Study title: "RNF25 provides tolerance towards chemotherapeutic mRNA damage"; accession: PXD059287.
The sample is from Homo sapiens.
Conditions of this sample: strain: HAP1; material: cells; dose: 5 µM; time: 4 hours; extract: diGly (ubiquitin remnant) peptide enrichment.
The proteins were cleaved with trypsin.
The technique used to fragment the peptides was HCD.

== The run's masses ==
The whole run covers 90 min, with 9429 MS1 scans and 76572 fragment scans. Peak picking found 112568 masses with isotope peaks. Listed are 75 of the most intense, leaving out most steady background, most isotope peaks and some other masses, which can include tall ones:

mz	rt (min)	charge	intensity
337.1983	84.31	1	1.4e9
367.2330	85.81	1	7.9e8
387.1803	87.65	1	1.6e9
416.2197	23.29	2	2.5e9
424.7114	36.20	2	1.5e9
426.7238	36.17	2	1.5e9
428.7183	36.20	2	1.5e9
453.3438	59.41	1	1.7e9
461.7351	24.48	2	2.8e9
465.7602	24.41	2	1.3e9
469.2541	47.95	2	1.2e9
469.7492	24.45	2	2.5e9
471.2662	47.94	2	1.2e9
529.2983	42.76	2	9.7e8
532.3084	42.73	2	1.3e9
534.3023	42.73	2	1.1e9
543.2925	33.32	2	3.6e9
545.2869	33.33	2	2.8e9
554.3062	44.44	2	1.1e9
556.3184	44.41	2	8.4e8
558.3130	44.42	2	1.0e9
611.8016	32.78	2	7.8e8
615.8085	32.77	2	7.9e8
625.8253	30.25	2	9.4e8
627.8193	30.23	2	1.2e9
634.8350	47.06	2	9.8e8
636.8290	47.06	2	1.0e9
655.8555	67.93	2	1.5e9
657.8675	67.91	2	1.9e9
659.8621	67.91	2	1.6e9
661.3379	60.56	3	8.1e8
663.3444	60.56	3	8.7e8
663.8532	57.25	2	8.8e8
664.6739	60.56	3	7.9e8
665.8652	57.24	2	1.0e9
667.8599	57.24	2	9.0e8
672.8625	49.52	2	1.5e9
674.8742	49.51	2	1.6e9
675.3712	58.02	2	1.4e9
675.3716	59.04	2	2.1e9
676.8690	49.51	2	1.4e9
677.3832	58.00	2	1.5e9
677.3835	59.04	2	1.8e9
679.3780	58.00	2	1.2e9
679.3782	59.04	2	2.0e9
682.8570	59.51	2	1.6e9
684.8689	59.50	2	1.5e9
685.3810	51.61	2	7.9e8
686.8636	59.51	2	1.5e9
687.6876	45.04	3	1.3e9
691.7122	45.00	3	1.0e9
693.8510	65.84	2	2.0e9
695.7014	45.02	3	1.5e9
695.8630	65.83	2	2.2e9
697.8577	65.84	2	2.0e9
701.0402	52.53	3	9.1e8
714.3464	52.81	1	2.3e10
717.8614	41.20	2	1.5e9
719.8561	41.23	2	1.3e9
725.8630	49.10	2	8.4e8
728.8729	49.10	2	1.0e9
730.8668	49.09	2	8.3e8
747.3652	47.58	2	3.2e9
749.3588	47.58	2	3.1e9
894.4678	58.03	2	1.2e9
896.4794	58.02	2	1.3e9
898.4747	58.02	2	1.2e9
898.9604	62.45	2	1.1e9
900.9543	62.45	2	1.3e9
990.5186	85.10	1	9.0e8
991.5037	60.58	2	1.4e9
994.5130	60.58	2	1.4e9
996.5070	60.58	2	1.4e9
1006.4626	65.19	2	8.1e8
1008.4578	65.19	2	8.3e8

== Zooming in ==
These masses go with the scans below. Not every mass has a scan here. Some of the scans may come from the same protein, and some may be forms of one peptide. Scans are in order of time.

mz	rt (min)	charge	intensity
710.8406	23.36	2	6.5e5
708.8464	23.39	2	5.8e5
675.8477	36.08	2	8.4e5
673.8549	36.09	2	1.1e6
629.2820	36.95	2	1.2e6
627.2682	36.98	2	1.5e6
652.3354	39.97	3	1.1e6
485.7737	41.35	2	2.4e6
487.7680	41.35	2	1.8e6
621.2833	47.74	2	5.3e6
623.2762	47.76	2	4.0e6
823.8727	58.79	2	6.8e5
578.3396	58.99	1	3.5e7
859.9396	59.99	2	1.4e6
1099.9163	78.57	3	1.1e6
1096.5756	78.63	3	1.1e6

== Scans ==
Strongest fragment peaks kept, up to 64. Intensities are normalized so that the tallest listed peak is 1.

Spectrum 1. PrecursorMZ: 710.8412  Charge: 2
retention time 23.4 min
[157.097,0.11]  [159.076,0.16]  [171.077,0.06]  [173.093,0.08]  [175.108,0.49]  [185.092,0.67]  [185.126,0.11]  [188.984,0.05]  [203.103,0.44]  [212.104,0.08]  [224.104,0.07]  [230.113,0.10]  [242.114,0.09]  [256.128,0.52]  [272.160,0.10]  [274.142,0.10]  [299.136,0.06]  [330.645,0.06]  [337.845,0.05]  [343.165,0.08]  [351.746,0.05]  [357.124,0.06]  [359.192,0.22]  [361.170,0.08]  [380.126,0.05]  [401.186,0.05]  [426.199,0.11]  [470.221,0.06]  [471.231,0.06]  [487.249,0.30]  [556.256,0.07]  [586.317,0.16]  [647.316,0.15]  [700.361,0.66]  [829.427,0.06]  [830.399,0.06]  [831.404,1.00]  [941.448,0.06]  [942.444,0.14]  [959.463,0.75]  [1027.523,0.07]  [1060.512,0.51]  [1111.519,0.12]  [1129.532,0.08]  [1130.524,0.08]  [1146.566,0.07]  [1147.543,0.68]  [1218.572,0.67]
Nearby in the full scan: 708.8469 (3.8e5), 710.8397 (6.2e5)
Peak annotations: 185.13 is y1 +R(+10.01), 272.16 is y2 +S, 359.19 is y3 +S, 487.25 is y4 +Q, 586.32 is y5 +V, 700.36 is y6 +N, 831.40 is y7 +M, 959.46 is y8 +Q, 1060.51 is y9 +T, 1147.54 is y10 +S, 1218.57 is y11 +A, 203.10 is b2 +TT, 274.14 is b3 +A, 361.17 is b4 +S, 470.22 is y4-NH3, 941.45 is y8-H2O, 942.44 is y8-NH3, 471.23 is y8-H2O++, 1129.53 is y10-H2O, 1130.52 is y10-NH3, 185.09 is b2-H2O, 256.13 is b3-H2O, 343.17 is b4-H2O, 175.11 is a2, 159.08 is internal-AS, 173.09 is internal-TA, 212.10 is internal-TQ-H2O, 230.11 is internal-TQ
Rank 1: TTASTQMNVQSSR(+10.01) (very strong)
From: Kinesin-like protein KIF21A (KIF21A, Q7Z4S6) (or a close relative)

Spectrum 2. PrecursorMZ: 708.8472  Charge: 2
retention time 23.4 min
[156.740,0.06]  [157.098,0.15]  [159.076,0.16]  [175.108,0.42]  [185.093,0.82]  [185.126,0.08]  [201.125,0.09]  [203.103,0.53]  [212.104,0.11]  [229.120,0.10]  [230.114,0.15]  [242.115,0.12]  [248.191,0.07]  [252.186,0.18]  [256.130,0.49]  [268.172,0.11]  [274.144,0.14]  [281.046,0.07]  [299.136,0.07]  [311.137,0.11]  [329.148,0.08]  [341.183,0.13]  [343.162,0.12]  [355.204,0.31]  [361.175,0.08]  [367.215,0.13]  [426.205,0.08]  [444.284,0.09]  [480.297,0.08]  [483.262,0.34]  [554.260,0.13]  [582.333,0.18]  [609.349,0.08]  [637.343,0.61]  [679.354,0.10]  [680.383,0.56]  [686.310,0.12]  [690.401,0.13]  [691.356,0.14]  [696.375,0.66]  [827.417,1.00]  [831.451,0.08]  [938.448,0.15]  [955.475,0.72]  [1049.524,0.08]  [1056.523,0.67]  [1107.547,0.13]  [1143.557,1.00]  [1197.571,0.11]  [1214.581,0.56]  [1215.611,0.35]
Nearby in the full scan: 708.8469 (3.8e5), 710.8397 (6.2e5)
Against scan 1, the neutral mass is about 3.99 Da lighter. Recurring here: that scan's b2, b3 and b4. Shifted by that mass: scan 1's y2 to 268.17, y3 to 355.20, y4 to 483.26, y5 to 582.33, y6 to 696.38.
Peak annotations: 268.17 is y2 +SR(+6.02), 355.20 is y3 +S, 483.26 is y4 +Q, 582.33 is y5 +V, 696.38 is y6 +N, 827.42 is y7 +M, 955.48 is y8 +Q, 1056.52 is y9 +T, 1143.56 is y10 +S, 1214.58 is y11 +A, 203.10 is b2 +TT, 274.14 is b3 +A, 361.18 is b4 +S, 679.35 is y6-NH3, 938.45 is y8-NH3, 1197.57 is y11-NH3, 185.09 is b2-H2O, 256.13 is b3-H2O, 343.16 is b4-H2O, 175.11 is a2, 159.08 is internal-AS, 212.10 is internal-TQ-H2O, 230.11 is internal-TQ
Rank 1: TTASTQMNVQSSR(+6.02) (very strong)
From: Kinesin-like protein KIF21A (KIF21A, Q7Z4S6) (or a close relative)

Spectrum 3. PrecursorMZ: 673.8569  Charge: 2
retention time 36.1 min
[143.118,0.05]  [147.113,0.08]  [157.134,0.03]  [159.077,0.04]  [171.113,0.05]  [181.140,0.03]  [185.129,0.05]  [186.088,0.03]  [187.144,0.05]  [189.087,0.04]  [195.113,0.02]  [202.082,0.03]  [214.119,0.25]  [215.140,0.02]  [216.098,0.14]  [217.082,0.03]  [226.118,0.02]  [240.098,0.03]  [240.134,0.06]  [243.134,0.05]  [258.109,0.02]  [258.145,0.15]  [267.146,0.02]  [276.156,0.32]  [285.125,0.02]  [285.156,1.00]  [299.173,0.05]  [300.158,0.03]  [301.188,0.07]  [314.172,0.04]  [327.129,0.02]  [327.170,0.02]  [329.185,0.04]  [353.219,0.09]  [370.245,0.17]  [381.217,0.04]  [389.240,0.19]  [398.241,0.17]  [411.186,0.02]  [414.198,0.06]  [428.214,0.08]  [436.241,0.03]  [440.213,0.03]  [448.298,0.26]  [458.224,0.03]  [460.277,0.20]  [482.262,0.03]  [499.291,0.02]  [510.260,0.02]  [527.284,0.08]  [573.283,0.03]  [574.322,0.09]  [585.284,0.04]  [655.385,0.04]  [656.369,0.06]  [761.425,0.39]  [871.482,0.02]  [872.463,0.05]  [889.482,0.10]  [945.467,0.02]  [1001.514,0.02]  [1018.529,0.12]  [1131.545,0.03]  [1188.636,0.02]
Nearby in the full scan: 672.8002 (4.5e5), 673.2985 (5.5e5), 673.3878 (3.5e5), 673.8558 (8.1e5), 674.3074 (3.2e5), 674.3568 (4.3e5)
Peak annotations: 181.14 is y1 +R(+6.02), 448.30 is y4 +PVA, 761.43 is y7 +PTD, 381.22 is y7++, 889.48 is y8 +Q, 1018.53 is y9 +E, 1188.64 is y11 +GL, 159.08 is b2 +SA, 216.10 is b3 +G, 329.19 is b4 +L, 458.22 is b5 +E, 871.48 is y8-H2O, 872.46 is y8-NH3, 436.24 is y8-H2O++, 440.21 is b5-H2O, 301.19 is a4, 300.16 is internal-GLE, 327.17 is internal-QPT, 411.19 is internal-PTDP, 428.21 is internal-GLEQ, 510.26 is internal-PTDPV
Rank 1: SAGLEQPTDPVAR(+6.02) (very strong)
From: Transforming acidic coiled-coil-containing protein 1 (TACC1, O75410)

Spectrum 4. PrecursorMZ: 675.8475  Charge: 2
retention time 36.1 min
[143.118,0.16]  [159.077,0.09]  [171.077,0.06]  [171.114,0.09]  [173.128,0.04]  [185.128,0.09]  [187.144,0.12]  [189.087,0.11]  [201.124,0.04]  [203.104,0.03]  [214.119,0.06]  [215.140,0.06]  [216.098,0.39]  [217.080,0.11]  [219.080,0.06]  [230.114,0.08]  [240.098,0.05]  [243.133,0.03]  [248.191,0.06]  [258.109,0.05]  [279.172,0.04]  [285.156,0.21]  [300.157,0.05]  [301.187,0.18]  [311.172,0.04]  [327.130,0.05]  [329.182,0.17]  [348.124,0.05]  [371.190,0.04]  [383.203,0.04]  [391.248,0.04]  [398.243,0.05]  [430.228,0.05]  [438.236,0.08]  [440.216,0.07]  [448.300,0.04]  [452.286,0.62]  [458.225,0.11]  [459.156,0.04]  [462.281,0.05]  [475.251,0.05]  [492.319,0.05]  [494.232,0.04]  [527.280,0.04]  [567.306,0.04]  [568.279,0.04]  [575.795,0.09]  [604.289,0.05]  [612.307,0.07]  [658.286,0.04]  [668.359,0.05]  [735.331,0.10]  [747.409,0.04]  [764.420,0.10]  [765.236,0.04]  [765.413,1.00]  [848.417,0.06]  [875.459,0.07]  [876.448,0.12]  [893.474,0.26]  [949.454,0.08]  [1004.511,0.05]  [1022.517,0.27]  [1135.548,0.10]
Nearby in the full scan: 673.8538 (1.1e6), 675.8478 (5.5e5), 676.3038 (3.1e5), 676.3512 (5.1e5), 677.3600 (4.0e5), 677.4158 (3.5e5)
Against scan 3, the neutral mass is about 3.98 Da heavier. Recurring here: scan 3's b2, b3, b4 and b5. Moved by the same mass: scan 3's y4 to 452.29, y7 to 765.41, y8 to 893.47, y9 to 1022.52.
Peak annotations: 185.13 is y1 +R(+10.01), 452.29 is y4 +PVA, 668.36 is y6 +TD, 765.41 is y7 +P, 893.47 is y8 +Q, 1022.52 is y9 +E, 159.08 is b2 +SA, 216.10 is b3 +G, 329.18 is b4 +L, 458.23 is b5 +E, 747.41 is y7-H2O, 875.46 is y8-H2O, 876.45 is y8-NH3, 438.24 is y8-H2O++, 1004.51 is y9-H2O, 311.17 is b4-H2O, 440.22 is b5-H2O, 568.28 is b6-H2O, 301.19 is a4, 430.23 is a5, 143.12 is internal-GL-CO, 171.11 is internal-GL, 189.09 is internal-TD-CO, 215.14 is internal-LE-CO, 217.08 is internal-TD, 230.11 is internal-EQ-CO, 240.10 is internal-EQ-H2O, 243.13 is internal-LE, 258.11 is internal-EQ, 300.16 is internal-GLE
Rank 1: SAGLEQPTDPVAR(+10.01) (very strong)
From: Transforming acidic coiled-coil-containing protein 1 (TACC1, O75410)

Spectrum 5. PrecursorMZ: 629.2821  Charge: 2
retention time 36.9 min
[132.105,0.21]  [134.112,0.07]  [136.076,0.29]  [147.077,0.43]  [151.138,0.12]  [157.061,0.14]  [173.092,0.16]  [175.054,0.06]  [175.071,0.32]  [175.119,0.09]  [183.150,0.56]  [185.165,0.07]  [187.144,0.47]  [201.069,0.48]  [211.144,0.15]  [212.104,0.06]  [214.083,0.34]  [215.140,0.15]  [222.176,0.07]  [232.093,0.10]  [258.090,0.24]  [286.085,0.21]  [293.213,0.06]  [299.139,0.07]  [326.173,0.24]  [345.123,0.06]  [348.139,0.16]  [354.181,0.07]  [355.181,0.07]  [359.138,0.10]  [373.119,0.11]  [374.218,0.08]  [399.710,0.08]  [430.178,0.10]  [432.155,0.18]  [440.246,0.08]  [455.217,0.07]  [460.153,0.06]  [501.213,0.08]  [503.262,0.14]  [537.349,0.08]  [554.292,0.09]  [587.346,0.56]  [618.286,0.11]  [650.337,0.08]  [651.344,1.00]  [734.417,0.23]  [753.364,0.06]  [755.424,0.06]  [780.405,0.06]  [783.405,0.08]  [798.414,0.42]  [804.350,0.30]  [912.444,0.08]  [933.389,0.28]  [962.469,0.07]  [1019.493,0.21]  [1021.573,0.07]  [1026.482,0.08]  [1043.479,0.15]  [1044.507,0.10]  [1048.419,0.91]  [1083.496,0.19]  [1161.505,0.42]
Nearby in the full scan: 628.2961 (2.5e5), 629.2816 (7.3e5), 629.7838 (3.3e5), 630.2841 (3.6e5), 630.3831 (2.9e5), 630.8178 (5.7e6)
Peak annotations: 151.14 is y1 +K[+4.0251], 222.18 is y2 +A, 293.21 is y3 +A, 440.25 is y4 +M[+15.9949], 554.29 is y5 +N, 651.34 is y6 +P, 326.17 is y6++, 798.41 is y7 +F, 399.71 is y7++, 1026.48 is y8 +C[+125.0477], 1083.50 is y9 +G, 175.07 is b2 +SS, 232.09 is b3 +G, 460.15 is b4 +C[+125.0477], 134.11 is y1-NH3, 587.35 is y6-CH4SO, 734.42 is y7-CH4SO, 962.47 is y8-CH4SO, 1019.49 is y9-CH4SO, 157.06 is b2-H2O, 214.08 is b3-H2O, 147.08 is a2, 432.16 is a4, 359.14 is internal-PNM[+15.9949], 373.12 is internal-SGC[+125.0477], 430.18 is internal-PNM[+15.9949]A, 501.21 is internal-PNM[+15.9949]AA
Rank 1: SSGC[+125.0477]FPNM[+15.9949]AAK[+4.0251] (strong)
From: Far upstream element-binding protein 3 (FUBP3, Q96I24)

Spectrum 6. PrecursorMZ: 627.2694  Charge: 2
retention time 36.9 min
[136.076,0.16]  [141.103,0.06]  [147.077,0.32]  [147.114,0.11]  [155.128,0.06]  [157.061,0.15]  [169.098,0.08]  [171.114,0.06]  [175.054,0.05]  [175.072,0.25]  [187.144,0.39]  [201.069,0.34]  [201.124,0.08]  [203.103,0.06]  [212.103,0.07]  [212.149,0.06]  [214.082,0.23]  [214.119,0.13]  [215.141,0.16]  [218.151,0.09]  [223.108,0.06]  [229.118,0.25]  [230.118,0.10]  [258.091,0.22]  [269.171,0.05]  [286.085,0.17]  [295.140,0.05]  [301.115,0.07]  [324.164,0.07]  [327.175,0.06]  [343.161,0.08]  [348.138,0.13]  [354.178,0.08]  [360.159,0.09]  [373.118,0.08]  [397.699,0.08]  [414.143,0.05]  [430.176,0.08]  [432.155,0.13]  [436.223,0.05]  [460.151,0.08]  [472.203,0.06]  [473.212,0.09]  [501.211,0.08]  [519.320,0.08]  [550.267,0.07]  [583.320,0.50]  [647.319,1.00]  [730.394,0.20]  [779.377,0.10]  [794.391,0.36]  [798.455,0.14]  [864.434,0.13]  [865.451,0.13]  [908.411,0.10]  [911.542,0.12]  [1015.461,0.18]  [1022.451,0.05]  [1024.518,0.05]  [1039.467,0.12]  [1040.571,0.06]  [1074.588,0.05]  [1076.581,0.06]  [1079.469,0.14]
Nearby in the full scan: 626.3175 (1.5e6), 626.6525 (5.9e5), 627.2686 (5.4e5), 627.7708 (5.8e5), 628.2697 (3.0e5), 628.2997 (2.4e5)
Compared with scan 5, the neutral mass is about 4.03 Da lighter. Recurring here: scan 5's b2 and b4. Moved by the same mass: that scan's y1 to 147.11, y2 to 218.15, y4 to 436.22, y5 to 550.27, y6 to 647.32.
Peak annotations: 147.11 is y1 +K, 218.15 is y2 +A, 436.22 is y4 +M[+15.9949]A, 550.27 is y5 +N, 647.32 is y6 +P, 324.16 is y6++, 794.39 is y7 +F, 397.70 is y7++, 1022.45 is y8 +C[+125.0477], 1079.47 is y9 +G, 175.07 is b2 +SS, 460.15 is b4 +GC[+125.0477], 201.12 is y2-NH3, 583.32 is y6-CH4SO, 730.39 is y7-CH4SO, 157.06 is b2-H2O, 214.08 is b3-H2O, 147.08 is a2, 432.16 is a4, 373.12 is internal-SGC[+125.0477], 430.18 is internal-PNM[+15.9949]A, 501.21 is internal-PNM[+15.9949]AA
Rank 1: SSGC[+125.0477]FPNM[+15.9949]AAK (strong)
From: Far upstream element-binding protein 3 (FUBP3, Q96I24)

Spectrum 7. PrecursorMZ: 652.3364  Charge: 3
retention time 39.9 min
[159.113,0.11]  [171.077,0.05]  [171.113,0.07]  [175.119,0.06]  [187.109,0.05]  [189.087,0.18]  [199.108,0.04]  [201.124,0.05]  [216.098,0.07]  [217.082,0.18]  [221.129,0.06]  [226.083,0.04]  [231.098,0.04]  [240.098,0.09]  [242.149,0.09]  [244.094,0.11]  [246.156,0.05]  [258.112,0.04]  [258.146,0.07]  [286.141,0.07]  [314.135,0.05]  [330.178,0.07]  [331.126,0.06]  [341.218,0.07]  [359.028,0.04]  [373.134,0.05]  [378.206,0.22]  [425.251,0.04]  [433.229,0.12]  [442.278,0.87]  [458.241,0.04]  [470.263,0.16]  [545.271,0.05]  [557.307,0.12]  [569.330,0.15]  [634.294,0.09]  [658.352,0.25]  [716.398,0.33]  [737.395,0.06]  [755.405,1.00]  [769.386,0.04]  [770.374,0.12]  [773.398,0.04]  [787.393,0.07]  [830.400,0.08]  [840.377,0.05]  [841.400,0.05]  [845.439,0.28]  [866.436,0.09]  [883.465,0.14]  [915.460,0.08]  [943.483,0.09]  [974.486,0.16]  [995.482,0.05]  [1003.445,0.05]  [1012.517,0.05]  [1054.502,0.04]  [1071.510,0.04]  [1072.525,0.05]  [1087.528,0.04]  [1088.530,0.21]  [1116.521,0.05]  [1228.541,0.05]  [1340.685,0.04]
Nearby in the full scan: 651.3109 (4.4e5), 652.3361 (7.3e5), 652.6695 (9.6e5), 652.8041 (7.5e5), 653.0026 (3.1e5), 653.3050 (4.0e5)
Peak annotations: 175.12 is y1 +R, 246.16 is y2 +A, 442.28 is y4 +PV, 557.31 is y5 +D, 658.35 is y6 +T, 755.41 is y7 +P, 378.21 is y7++, 883.47 is y8 +Q, 1340.69 is y13, 286.14 is b3 +DGI, 830.40 is b8, 943.48 is b9 +L, 1072.53 is b10 +E, 425.25 is y4-NH3, 737.40 is y7-H2O, 866.44 is y8-NH3, 433.23 is y8-H2O++, 995.48 is y9-NH3, 258.15 is a3, 171.11 is internal-GI, 189.09 is internal-TD-CO, 199.11 is internal-PT, 201.12 is internal-IS, 216.10 is internal-SAG, 217.08 is internal-TD, 242.15 is internal-AGL, 314.14 is internal-PTD, 330.18 is internal-SK(+114.04)
Rank 1: DGISK(+114.04)SAGLEQPTDPVAR (very strong)
From: Transforming acidic coiled-coil-containing protein 1 (TACC1, O75410)

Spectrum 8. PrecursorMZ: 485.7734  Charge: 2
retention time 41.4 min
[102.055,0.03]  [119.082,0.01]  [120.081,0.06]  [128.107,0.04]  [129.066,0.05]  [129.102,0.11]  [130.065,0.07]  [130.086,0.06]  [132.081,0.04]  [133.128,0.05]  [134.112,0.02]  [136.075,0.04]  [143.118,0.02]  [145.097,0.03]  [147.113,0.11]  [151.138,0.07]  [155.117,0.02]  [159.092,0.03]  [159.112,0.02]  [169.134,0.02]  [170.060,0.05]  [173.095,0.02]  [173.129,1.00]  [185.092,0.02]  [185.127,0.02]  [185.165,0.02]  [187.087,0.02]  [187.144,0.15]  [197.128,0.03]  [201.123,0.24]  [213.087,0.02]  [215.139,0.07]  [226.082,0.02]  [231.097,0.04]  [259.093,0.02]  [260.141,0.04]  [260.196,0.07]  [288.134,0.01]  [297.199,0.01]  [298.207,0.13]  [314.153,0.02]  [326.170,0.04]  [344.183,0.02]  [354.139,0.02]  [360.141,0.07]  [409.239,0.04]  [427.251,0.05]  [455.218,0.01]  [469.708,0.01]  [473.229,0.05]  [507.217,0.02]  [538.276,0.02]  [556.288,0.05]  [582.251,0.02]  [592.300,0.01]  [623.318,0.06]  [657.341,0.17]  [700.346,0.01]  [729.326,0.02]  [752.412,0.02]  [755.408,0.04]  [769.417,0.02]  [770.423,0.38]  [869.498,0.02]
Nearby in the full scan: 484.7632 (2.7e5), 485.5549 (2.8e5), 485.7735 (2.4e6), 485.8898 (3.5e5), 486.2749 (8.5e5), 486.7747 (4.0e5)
Peak annotations: 151.14 is y1 +K(+4.03), 298.21 is y2 +F, 427.25 is y3 +E, 556.29 is y4 +E, 657.34 is y5 +T, 770.42 is y6 +I, 869.50 is y7 +V, 201.12 is b2 +TV, 133.13 is y1-H2O, 134.11 is y1-NH3, 409.24 is y3-H2O, 538.28 is y4-H2O, 752.41 is y6-H2O, 173.13 is a2, 187.14 is internal-IT-CO, 197.13 is internal-IT-H2O, 213.09 is internal-TE-H2O, 215.14 is internal-IT, 231.10 is internal-TE, 259.09 is internal-EE, 326.17 is internal-ITE-H2O, 344.18 is internal-ITE, 360.14 is internal-TEE, 102.06 is immonium E, 120.08 is immonium F
Rank 1: TVITEEFK(+4.03) (very strong)
From: Far upstream element-binding protein 3 (FUBP3, Q96I24)

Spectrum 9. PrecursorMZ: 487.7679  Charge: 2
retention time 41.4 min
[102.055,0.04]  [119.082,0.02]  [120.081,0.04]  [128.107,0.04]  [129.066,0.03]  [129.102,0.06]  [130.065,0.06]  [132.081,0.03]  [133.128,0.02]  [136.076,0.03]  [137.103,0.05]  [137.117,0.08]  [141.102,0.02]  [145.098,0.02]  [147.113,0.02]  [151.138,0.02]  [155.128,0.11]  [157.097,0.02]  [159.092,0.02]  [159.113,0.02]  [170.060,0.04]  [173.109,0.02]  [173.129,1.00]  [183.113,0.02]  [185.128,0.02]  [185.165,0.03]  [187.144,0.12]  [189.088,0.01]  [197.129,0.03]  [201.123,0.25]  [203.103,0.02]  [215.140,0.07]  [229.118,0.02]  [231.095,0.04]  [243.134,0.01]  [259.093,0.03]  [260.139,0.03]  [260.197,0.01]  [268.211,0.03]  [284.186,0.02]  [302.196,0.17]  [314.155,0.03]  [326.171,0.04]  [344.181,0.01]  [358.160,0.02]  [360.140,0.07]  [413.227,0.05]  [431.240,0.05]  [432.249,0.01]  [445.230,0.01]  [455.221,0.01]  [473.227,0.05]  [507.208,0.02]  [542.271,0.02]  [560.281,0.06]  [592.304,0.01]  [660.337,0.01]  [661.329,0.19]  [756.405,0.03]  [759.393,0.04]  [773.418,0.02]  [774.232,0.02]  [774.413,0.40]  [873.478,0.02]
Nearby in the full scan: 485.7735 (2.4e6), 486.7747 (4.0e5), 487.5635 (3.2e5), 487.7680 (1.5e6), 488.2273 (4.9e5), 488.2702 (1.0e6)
Relative to scan 8, the neutral mass is about 3.99 Da heavier. Recurring here: that scan's b2. Moved by the same mass: that scan's y1 to 155.13, y2 to 302.20, y3 to 431.24, y4 to 560.28, y5 to 661.33.
Peak annotations: 155.13 is y1 +K(+8.01), 302.20 is y2 +F, 431.24 is y3 +E, 560.28 is y4 +E, 661.33 is y5 +T, 774.41 is y6 +I, 873.48 is y7 +V, 201.12 is b2 +TV, 137.12 is y1-H2O, 284.19 is y2-H2O, 413.23 is y3-H2O, 542.27 is y4-H2O, 756.41 is y6-H2O, 183.11 is b2-H2O, 173.13 is a2, 187.14 is internal-IT-CO, 197.13 is internal-IT-H2O, 215.14 is internal-IT, 259.09 is internal-EE, 326.17 is internal-ITE-H2O, 344.18 is internal-ITE, 360.14 is internal-TEE, 473.23 is internal-ITEE, 507.21 is internal-TEEF, 102.06 is immonium E, 120.08 is immonium F
Rank 1: TVITEEFK(+8.01) (very strong)
From: Far upstream element-binding protein 3 (FUBP3, Q96I24)

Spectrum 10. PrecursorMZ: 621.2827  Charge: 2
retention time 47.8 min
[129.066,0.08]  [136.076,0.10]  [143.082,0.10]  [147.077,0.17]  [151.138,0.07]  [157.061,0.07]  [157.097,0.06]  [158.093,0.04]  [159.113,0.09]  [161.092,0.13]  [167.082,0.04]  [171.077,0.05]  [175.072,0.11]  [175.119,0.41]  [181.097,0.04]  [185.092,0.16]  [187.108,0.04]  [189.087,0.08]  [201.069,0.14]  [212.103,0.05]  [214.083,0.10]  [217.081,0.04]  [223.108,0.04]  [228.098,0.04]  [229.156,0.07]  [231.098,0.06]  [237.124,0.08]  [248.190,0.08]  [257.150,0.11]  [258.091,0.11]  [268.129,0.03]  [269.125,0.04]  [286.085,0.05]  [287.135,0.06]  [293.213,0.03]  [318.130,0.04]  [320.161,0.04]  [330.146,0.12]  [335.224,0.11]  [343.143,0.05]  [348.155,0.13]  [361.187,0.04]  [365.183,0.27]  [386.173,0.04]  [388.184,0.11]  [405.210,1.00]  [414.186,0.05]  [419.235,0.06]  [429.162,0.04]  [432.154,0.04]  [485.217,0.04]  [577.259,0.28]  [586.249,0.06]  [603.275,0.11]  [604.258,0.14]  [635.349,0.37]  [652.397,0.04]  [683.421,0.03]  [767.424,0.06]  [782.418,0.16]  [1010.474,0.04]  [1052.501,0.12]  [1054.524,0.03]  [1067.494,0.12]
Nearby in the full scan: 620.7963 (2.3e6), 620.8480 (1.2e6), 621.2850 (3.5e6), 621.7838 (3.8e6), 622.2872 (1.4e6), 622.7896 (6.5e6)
Compared with scan 5, the neutral mass is about 16.00 Da lighter. The peaks in common include that scan's b2, y1 and y3. Moved by the same mass: scan 5's y6 to 635.35, y7 to 782.42, y8 to 1010.47, y9 to 1067.49.
Peak annotations: 151.14 is y1 +K[+4.0251], 293.21 is y3 +AA, 635.35 is y6 +PNM, 782.42 is y7 +F, 1010.47 is y8 +C[+125.0477], 1067.49 is y9 +G, 175.07 is b2 +SS, 157.06 is b2-H2O, 214.08 is b3-H2O, 147.08 is a2
Rank 1: SSGC[+125.0477]FPNMAAK[+4.0251] (strong)
From: Far upstream element-binding protein 3 (FUBP3, Q96I24)

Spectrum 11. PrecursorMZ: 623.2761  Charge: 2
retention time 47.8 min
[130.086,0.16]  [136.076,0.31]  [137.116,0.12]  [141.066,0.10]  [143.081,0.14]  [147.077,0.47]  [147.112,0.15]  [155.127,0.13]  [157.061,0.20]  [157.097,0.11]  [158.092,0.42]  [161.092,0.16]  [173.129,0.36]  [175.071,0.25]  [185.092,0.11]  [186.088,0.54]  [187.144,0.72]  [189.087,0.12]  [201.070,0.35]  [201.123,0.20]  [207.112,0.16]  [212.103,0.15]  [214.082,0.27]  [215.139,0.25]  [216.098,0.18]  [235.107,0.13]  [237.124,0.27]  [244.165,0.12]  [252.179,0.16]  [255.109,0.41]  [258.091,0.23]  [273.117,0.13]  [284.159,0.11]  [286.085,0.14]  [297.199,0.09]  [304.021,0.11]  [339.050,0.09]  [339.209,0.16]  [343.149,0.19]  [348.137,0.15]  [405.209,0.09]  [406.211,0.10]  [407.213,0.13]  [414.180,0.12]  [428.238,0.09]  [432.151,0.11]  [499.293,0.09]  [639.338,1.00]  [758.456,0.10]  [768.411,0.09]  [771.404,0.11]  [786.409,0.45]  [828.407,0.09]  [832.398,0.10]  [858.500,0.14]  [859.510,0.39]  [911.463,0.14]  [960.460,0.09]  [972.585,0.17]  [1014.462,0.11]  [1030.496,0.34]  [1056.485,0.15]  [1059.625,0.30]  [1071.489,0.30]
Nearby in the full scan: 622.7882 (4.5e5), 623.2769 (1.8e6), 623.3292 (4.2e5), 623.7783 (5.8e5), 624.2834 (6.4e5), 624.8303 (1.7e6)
Relative to scan 10, the neutral mass is about 3.99 Da heavier. The peaks in common include that scan's b2. Moved by the same mass: that scan's y1 to 155.13, y3 to 297.20, y6 to 639.34, y7 to 786.41, y8 to 1014.46.
Peak annotations: 155.13 is y1 +K[+8.0142], 297.20 is y3 +AA, 428.24 is y4 +M, 639.34 is y6 +PN, 786.41 is y7 +F, 1014.46 is y8 +C[+125.0477], 1071.49 is y9 +G, 175.07 is b2 +SS, 137.12 is y1-H2O, 157.06 is b2-H2O, 214.08 is b3-H2O, 147.08 is a2, 414.18 is internal-PNMA
Rank 1: SSGC[+125.0477]FPNMAAK[+8.0142] (strong)
From: Far upstream element-binding protein 3 (FUBP3, Q96I24)

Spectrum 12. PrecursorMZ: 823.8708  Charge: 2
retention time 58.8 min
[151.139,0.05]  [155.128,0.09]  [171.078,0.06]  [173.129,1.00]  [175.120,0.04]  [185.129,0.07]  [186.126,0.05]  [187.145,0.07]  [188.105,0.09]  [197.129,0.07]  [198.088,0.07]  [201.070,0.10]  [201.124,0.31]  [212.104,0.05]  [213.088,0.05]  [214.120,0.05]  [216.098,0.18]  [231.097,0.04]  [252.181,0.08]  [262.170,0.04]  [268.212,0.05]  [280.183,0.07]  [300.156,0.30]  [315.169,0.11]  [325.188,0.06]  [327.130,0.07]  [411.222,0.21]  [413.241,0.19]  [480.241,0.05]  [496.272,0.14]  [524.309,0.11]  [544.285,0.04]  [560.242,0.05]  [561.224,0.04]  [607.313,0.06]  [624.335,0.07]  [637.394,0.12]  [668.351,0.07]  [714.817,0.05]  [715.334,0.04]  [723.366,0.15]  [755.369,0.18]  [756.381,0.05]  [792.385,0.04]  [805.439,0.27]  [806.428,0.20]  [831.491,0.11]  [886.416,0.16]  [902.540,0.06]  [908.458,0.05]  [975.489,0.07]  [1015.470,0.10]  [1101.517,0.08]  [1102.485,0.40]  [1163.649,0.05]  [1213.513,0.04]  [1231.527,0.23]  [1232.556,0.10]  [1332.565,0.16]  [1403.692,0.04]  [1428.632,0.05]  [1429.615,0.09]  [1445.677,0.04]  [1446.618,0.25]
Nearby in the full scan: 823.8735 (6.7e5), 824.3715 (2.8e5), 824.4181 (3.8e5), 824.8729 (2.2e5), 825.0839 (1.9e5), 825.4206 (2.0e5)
Peak annotations: 155.13 is y1 +K[+8.0142], 268.21 is y2 +L, 496.27 is y3 +C[+125.0477], 624.34 is y4 +Q, 755.37 is y5 +M, 886.42 is y6 +M, 1102.49 is y8 +SE, 1231.53 is y9 +E, 1332.57 is y10 +T, 1446.62 is y11 +N, 201.12 is b2 +TV, 315.17 is b3 +N, 1213.51 is y9-H2O, 1428.63 is y11-H2O, 1429.62 is y11-NH3, 714.82 is y11-H2O++, 173.13 is a2, 186.13 is internal-VN-CO, 188.11 is internal-NT-CO, 198.09 is internal-NT-H2O, 213.09 is internal-TE-H2O, 214.12 is internal-VN, 216.10 is internal-NT, 231.10 is internal-TE
Rank 1: TVNTESEMMQC[+125.0477]LK[+8.0142] (strong)
From: Kinesin-like protein KIF21A (KIF21A, Q7Z4S6)

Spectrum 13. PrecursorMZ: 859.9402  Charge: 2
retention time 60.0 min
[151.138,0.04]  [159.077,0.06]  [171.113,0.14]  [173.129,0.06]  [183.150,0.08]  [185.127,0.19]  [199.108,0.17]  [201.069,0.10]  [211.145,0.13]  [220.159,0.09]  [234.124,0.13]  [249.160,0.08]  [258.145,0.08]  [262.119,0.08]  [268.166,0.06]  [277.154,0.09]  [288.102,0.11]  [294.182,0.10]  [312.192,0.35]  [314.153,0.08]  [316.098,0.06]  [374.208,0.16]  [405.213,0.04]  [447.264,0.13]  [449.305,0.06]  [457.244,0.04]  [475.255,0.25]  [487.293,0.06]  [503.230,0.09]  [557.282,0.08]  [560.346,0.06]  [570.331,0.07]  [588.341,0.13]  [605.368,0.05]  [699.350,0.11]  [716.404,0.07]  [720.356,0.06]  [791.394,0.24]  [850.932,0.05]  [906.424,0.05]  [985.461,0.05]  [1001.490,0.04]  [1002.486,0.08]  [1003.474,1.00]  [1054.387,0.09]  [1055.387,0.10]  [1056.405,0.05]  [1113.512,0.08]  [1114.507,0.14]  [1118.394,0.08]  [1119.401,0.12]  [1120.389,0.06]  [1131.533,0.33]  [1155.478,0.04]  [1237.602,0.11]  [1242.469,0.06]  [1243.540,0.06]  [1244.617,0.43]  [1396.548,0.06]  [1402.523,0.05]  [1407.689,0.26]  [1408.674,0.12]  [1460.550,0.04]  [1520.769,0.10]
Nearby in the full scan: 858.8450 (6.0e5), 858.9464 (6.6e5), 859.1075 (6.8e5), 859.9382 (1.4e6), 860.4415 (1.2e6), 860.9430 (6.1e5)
Peak annotations: 185.13 is y1 +R(+10.01), 720.36 is y6, 791.39 is y7 +A, 906.42 is y8 +D, 1003.47 is y9 +P, 1131.53 is y10 +Q, 1244.62 is y11 +L, 1407.69 is y12 +Y, 1520.77 is y13 +L, 199.11 is b2 +TP, 312.19 is b3 +L, 475.26 is b4 +Y, 588.34 is b5 +L, 716.40 is b6 +Q, 985.46 is y9-H2O, 1113.51 is y10-H2O, 1114.51 is y10-NH3, 294.18 is b3-H2O, 457.24 is b4-H2O, 570.33 is b5-H2O, 171.11 is a2, 447.26 is a4, 560.35 is a5, 850.93 is precursor-H2O++, 183.15 is internal-PL-CO, 211.15 is internal-PL, 249.16 is internal-LY-CO, 258.15 is internal-GSL, 277.15 is internal-LY, 374.21 is internal-PLY, 405.21 is internal-YLQ, 487.29 is internal-PLYL
Rank 1: TPLYLQPDAYGSLDR(+10.01) (very strong)
From: RelA-associated inhibitor (PPP1R13L, Q8WUF5)

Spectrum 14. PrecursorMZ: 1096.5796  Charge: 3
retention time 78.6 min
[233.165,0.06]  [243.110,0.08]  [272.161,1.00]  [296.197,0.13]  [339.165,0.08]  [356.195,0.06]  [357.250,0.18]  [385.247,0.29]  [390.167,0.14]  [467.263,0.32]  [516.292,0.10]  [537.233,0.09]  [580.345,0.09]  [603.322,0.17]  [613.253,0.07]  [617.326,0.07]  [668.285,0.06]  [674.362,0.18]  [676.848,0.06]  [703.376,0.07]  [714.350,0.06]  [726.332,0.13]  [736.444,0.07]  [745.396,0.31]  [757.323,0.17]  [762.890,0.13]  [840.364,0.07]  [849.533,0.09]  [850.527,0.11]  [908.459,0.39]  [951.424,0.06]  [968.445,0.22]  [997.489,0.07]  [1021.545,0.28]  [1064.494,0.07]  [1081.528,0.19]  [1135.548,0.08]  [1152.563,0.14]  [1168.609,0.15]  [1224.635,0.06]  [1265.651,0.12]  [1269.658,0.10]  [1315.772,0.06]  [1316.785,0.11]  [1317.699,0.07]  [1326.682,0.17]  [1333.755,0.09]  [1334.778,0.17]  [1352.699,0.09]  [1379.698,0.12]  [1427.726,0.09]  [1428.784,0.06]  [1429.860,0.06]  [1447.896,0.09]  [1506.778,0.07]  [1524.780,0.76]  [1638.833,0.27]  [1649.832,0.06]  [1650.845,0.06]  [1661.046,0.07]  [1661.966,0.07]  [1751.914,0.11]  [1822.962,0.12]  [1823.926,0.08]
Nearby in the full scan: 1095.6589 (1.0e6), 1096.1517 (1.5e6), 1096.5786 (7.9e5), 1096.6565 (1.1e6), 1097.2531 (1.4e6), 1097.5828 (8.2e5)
Peak annotations: 516.29 is y5, 603.32 is y6 +S, 674.36 is y7 +A, 745.40 is y8 +A, 908.46 is y9 +Y, 1021.55 is y10 +L, 1168.61 is y11 +F, 1269.66 is y12 +T, 1326.68 is y13 +G, 1427.73 is y14 +T, 1524.78 is y15 +P, 762.89 is y15++, 1638.83 is y16 +N, 1751.91 is y17 +L, 1822.96 is y18 +A, 272.16 is b3 +TVA, 385.25 is b4 +I, 997.49 is b10, 1224.64 is b12 +IN, 1352.70 is b13 +Q, 1506.78 is y15-H2O, 357.25 is a4, 243.11 is internal-NQ, 356.20 is internal-NQI, 617.33 is internal-PTGTFL
Rank 1: TVAIPSGENQINQIALNPTGTFLYAASGNAVR (very strong)
From: Kinesin-like protein KIF21A (KIF21A, Q7Z4S6)

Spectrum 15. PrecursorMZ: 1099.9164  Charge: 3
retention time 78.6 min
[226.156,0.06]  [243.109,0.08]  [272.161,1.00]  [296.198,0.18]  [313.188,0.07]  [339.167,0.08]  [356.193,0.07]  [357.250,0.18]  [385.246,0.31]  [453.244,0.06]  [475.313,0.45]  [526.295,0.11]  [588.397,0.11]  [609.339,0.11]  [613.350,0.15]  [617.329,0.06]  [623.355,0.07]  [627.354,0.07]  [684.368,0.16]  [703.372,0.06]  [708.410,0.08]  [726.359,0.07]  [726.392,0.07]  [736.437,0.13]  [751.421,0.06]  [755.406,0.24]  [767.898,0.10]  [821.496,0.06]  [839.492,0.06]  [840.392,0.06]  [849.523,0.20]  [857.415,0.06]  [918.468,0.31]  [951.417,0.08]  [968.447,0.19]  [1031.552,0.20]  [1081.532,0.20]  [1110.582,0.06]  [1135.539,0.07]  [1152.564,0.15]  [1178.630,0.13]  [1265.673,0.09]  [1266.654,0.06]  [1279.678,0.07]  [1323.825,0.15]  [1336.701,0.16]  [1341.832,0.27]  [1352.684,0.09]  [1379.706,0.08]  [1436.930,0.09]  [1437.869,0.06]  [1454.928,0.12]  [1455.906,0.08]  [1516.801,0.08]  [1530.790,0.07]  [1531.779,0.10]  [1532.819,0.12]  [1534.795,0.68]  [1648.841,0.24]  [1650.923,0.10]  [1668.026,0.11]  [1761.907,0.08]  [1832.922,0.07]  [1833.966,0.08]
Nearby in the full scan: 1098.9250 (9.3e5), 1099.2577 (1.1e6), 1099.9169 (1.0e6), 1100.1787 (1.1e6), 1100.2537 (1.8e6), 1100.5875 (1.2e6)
Compared with scan 14, this peptide measures about 10.01 Da heavier. Shared peaks include scan 14's b3, b4 and b13. Shifted by that mass: scan 14's y5 to 526.30, y7 to 684.37, y9 to 918.47, y10 to 1031.55, y11 to 1178.63.
Peak annotations: 526.30 is y5, 684.37 is y7 +AS, 918.47 is y9 +YA, 1031.55 is y10 +L, 1178.63 is y11 +F, 1279.68 is y12 +T, 1336.70 is y13 +G, 1534.80 is y15 +PT, 767.90 is y15++, 1648.84 is y16 +N, 1761.91 is y17 +L, 272.16 is b3 +TVA, 385.25 is b4 +I, 755.41 is b8, 1110.58 is b11 +NQI, 1352.68 is b13 +NQ, 1516.80 is y15-H2O, 357.25 is a4, 243.11 is internal-NQ, 313.19 is internal-QIA, 356.19 is internal-NQI, 617.33 is internal-PTGTFL
Rank 1: TVAIPSGENQINQIALNPTGTFLYAASGNAVR(+10.01) (very strong)
From: Kinesin-like protein KIF21A (KIF21A, Q7Z4S6)

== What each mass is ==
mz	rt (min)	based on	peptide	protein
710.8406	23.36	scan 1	TTASTQMNVQSSR(+10.01)	KIF21A (or a close relative)
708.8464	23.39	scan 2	TTASTQMNVQSSR(+6.02)	KIF21A (or a close relative)
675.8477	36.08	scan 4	SAGLEQPTDPVAR(+10.01)	TACC1
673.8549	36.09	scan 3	SAGLEQPTDPVAR(+6.02)	TACC1
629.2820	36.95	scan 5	SSGC[+125.0477]FPNM[+15.9949]AAK[+4.0251]	FUBP3
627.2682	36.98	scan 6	SSGC[+125.0477]FPNM[+15.9949]AAK	FUBP3
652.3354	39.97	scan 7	DGISK(+114.04)SAGLEQPTDPVAR	TACC1
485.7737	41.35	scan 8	TVITEEFK(+4.03)	FUBP3
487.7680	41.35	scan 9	TVITEEFK(+8.01)	FUBP3
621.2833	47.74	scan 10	SSGC[+125.0477]FPNMAAK[+4.0251]	FUBP3
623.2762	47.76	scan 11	SSGC[+125.0477]FPNMAAK[+8.0142]	FUBP3
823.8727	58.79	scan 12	TVNTESEMMQC[+125.0477]LK[+8.0142]	KIF21A
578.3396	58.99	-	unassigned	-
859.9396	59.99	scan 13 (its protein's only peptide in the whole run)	TPLYLQPDAYGSLDR(+10.01)	PPP1R13L (rests on one peptide)
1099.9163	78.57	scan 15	TVAIPSGENQINQIALNPTGTFLYAASGNAVR(+10.01)	KIF21A
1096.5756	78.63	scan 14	TVAIPSGENQINQIALNPTGTFLYAASGNAVR	KIF21A

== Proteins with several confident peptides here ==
- Scans 1, 2, 12, 14 and 15: 3 peptides of Kinesin-like protein KIF21A (KIF21A, Q7Z4S6). These scans cover residues 194-206, 213-225 and 1444-1475 of its 1674 residues. 1 of the peptides could also come from a close relative.
- Scans 3, 4 and 7: 2 peptides of Transforming acidic coiled-coil-containing protein 1 (TACC1, O75410). These scans cover residues 356-373 of its 805 residues.
- Scans 5, 6, 8, 9, 10 and 11: 2 peptides of Far upstream element-binding protein 3 (FUBP3, Q96I24). These scans cover residues 76-83 and 457-467 of its 572 residues.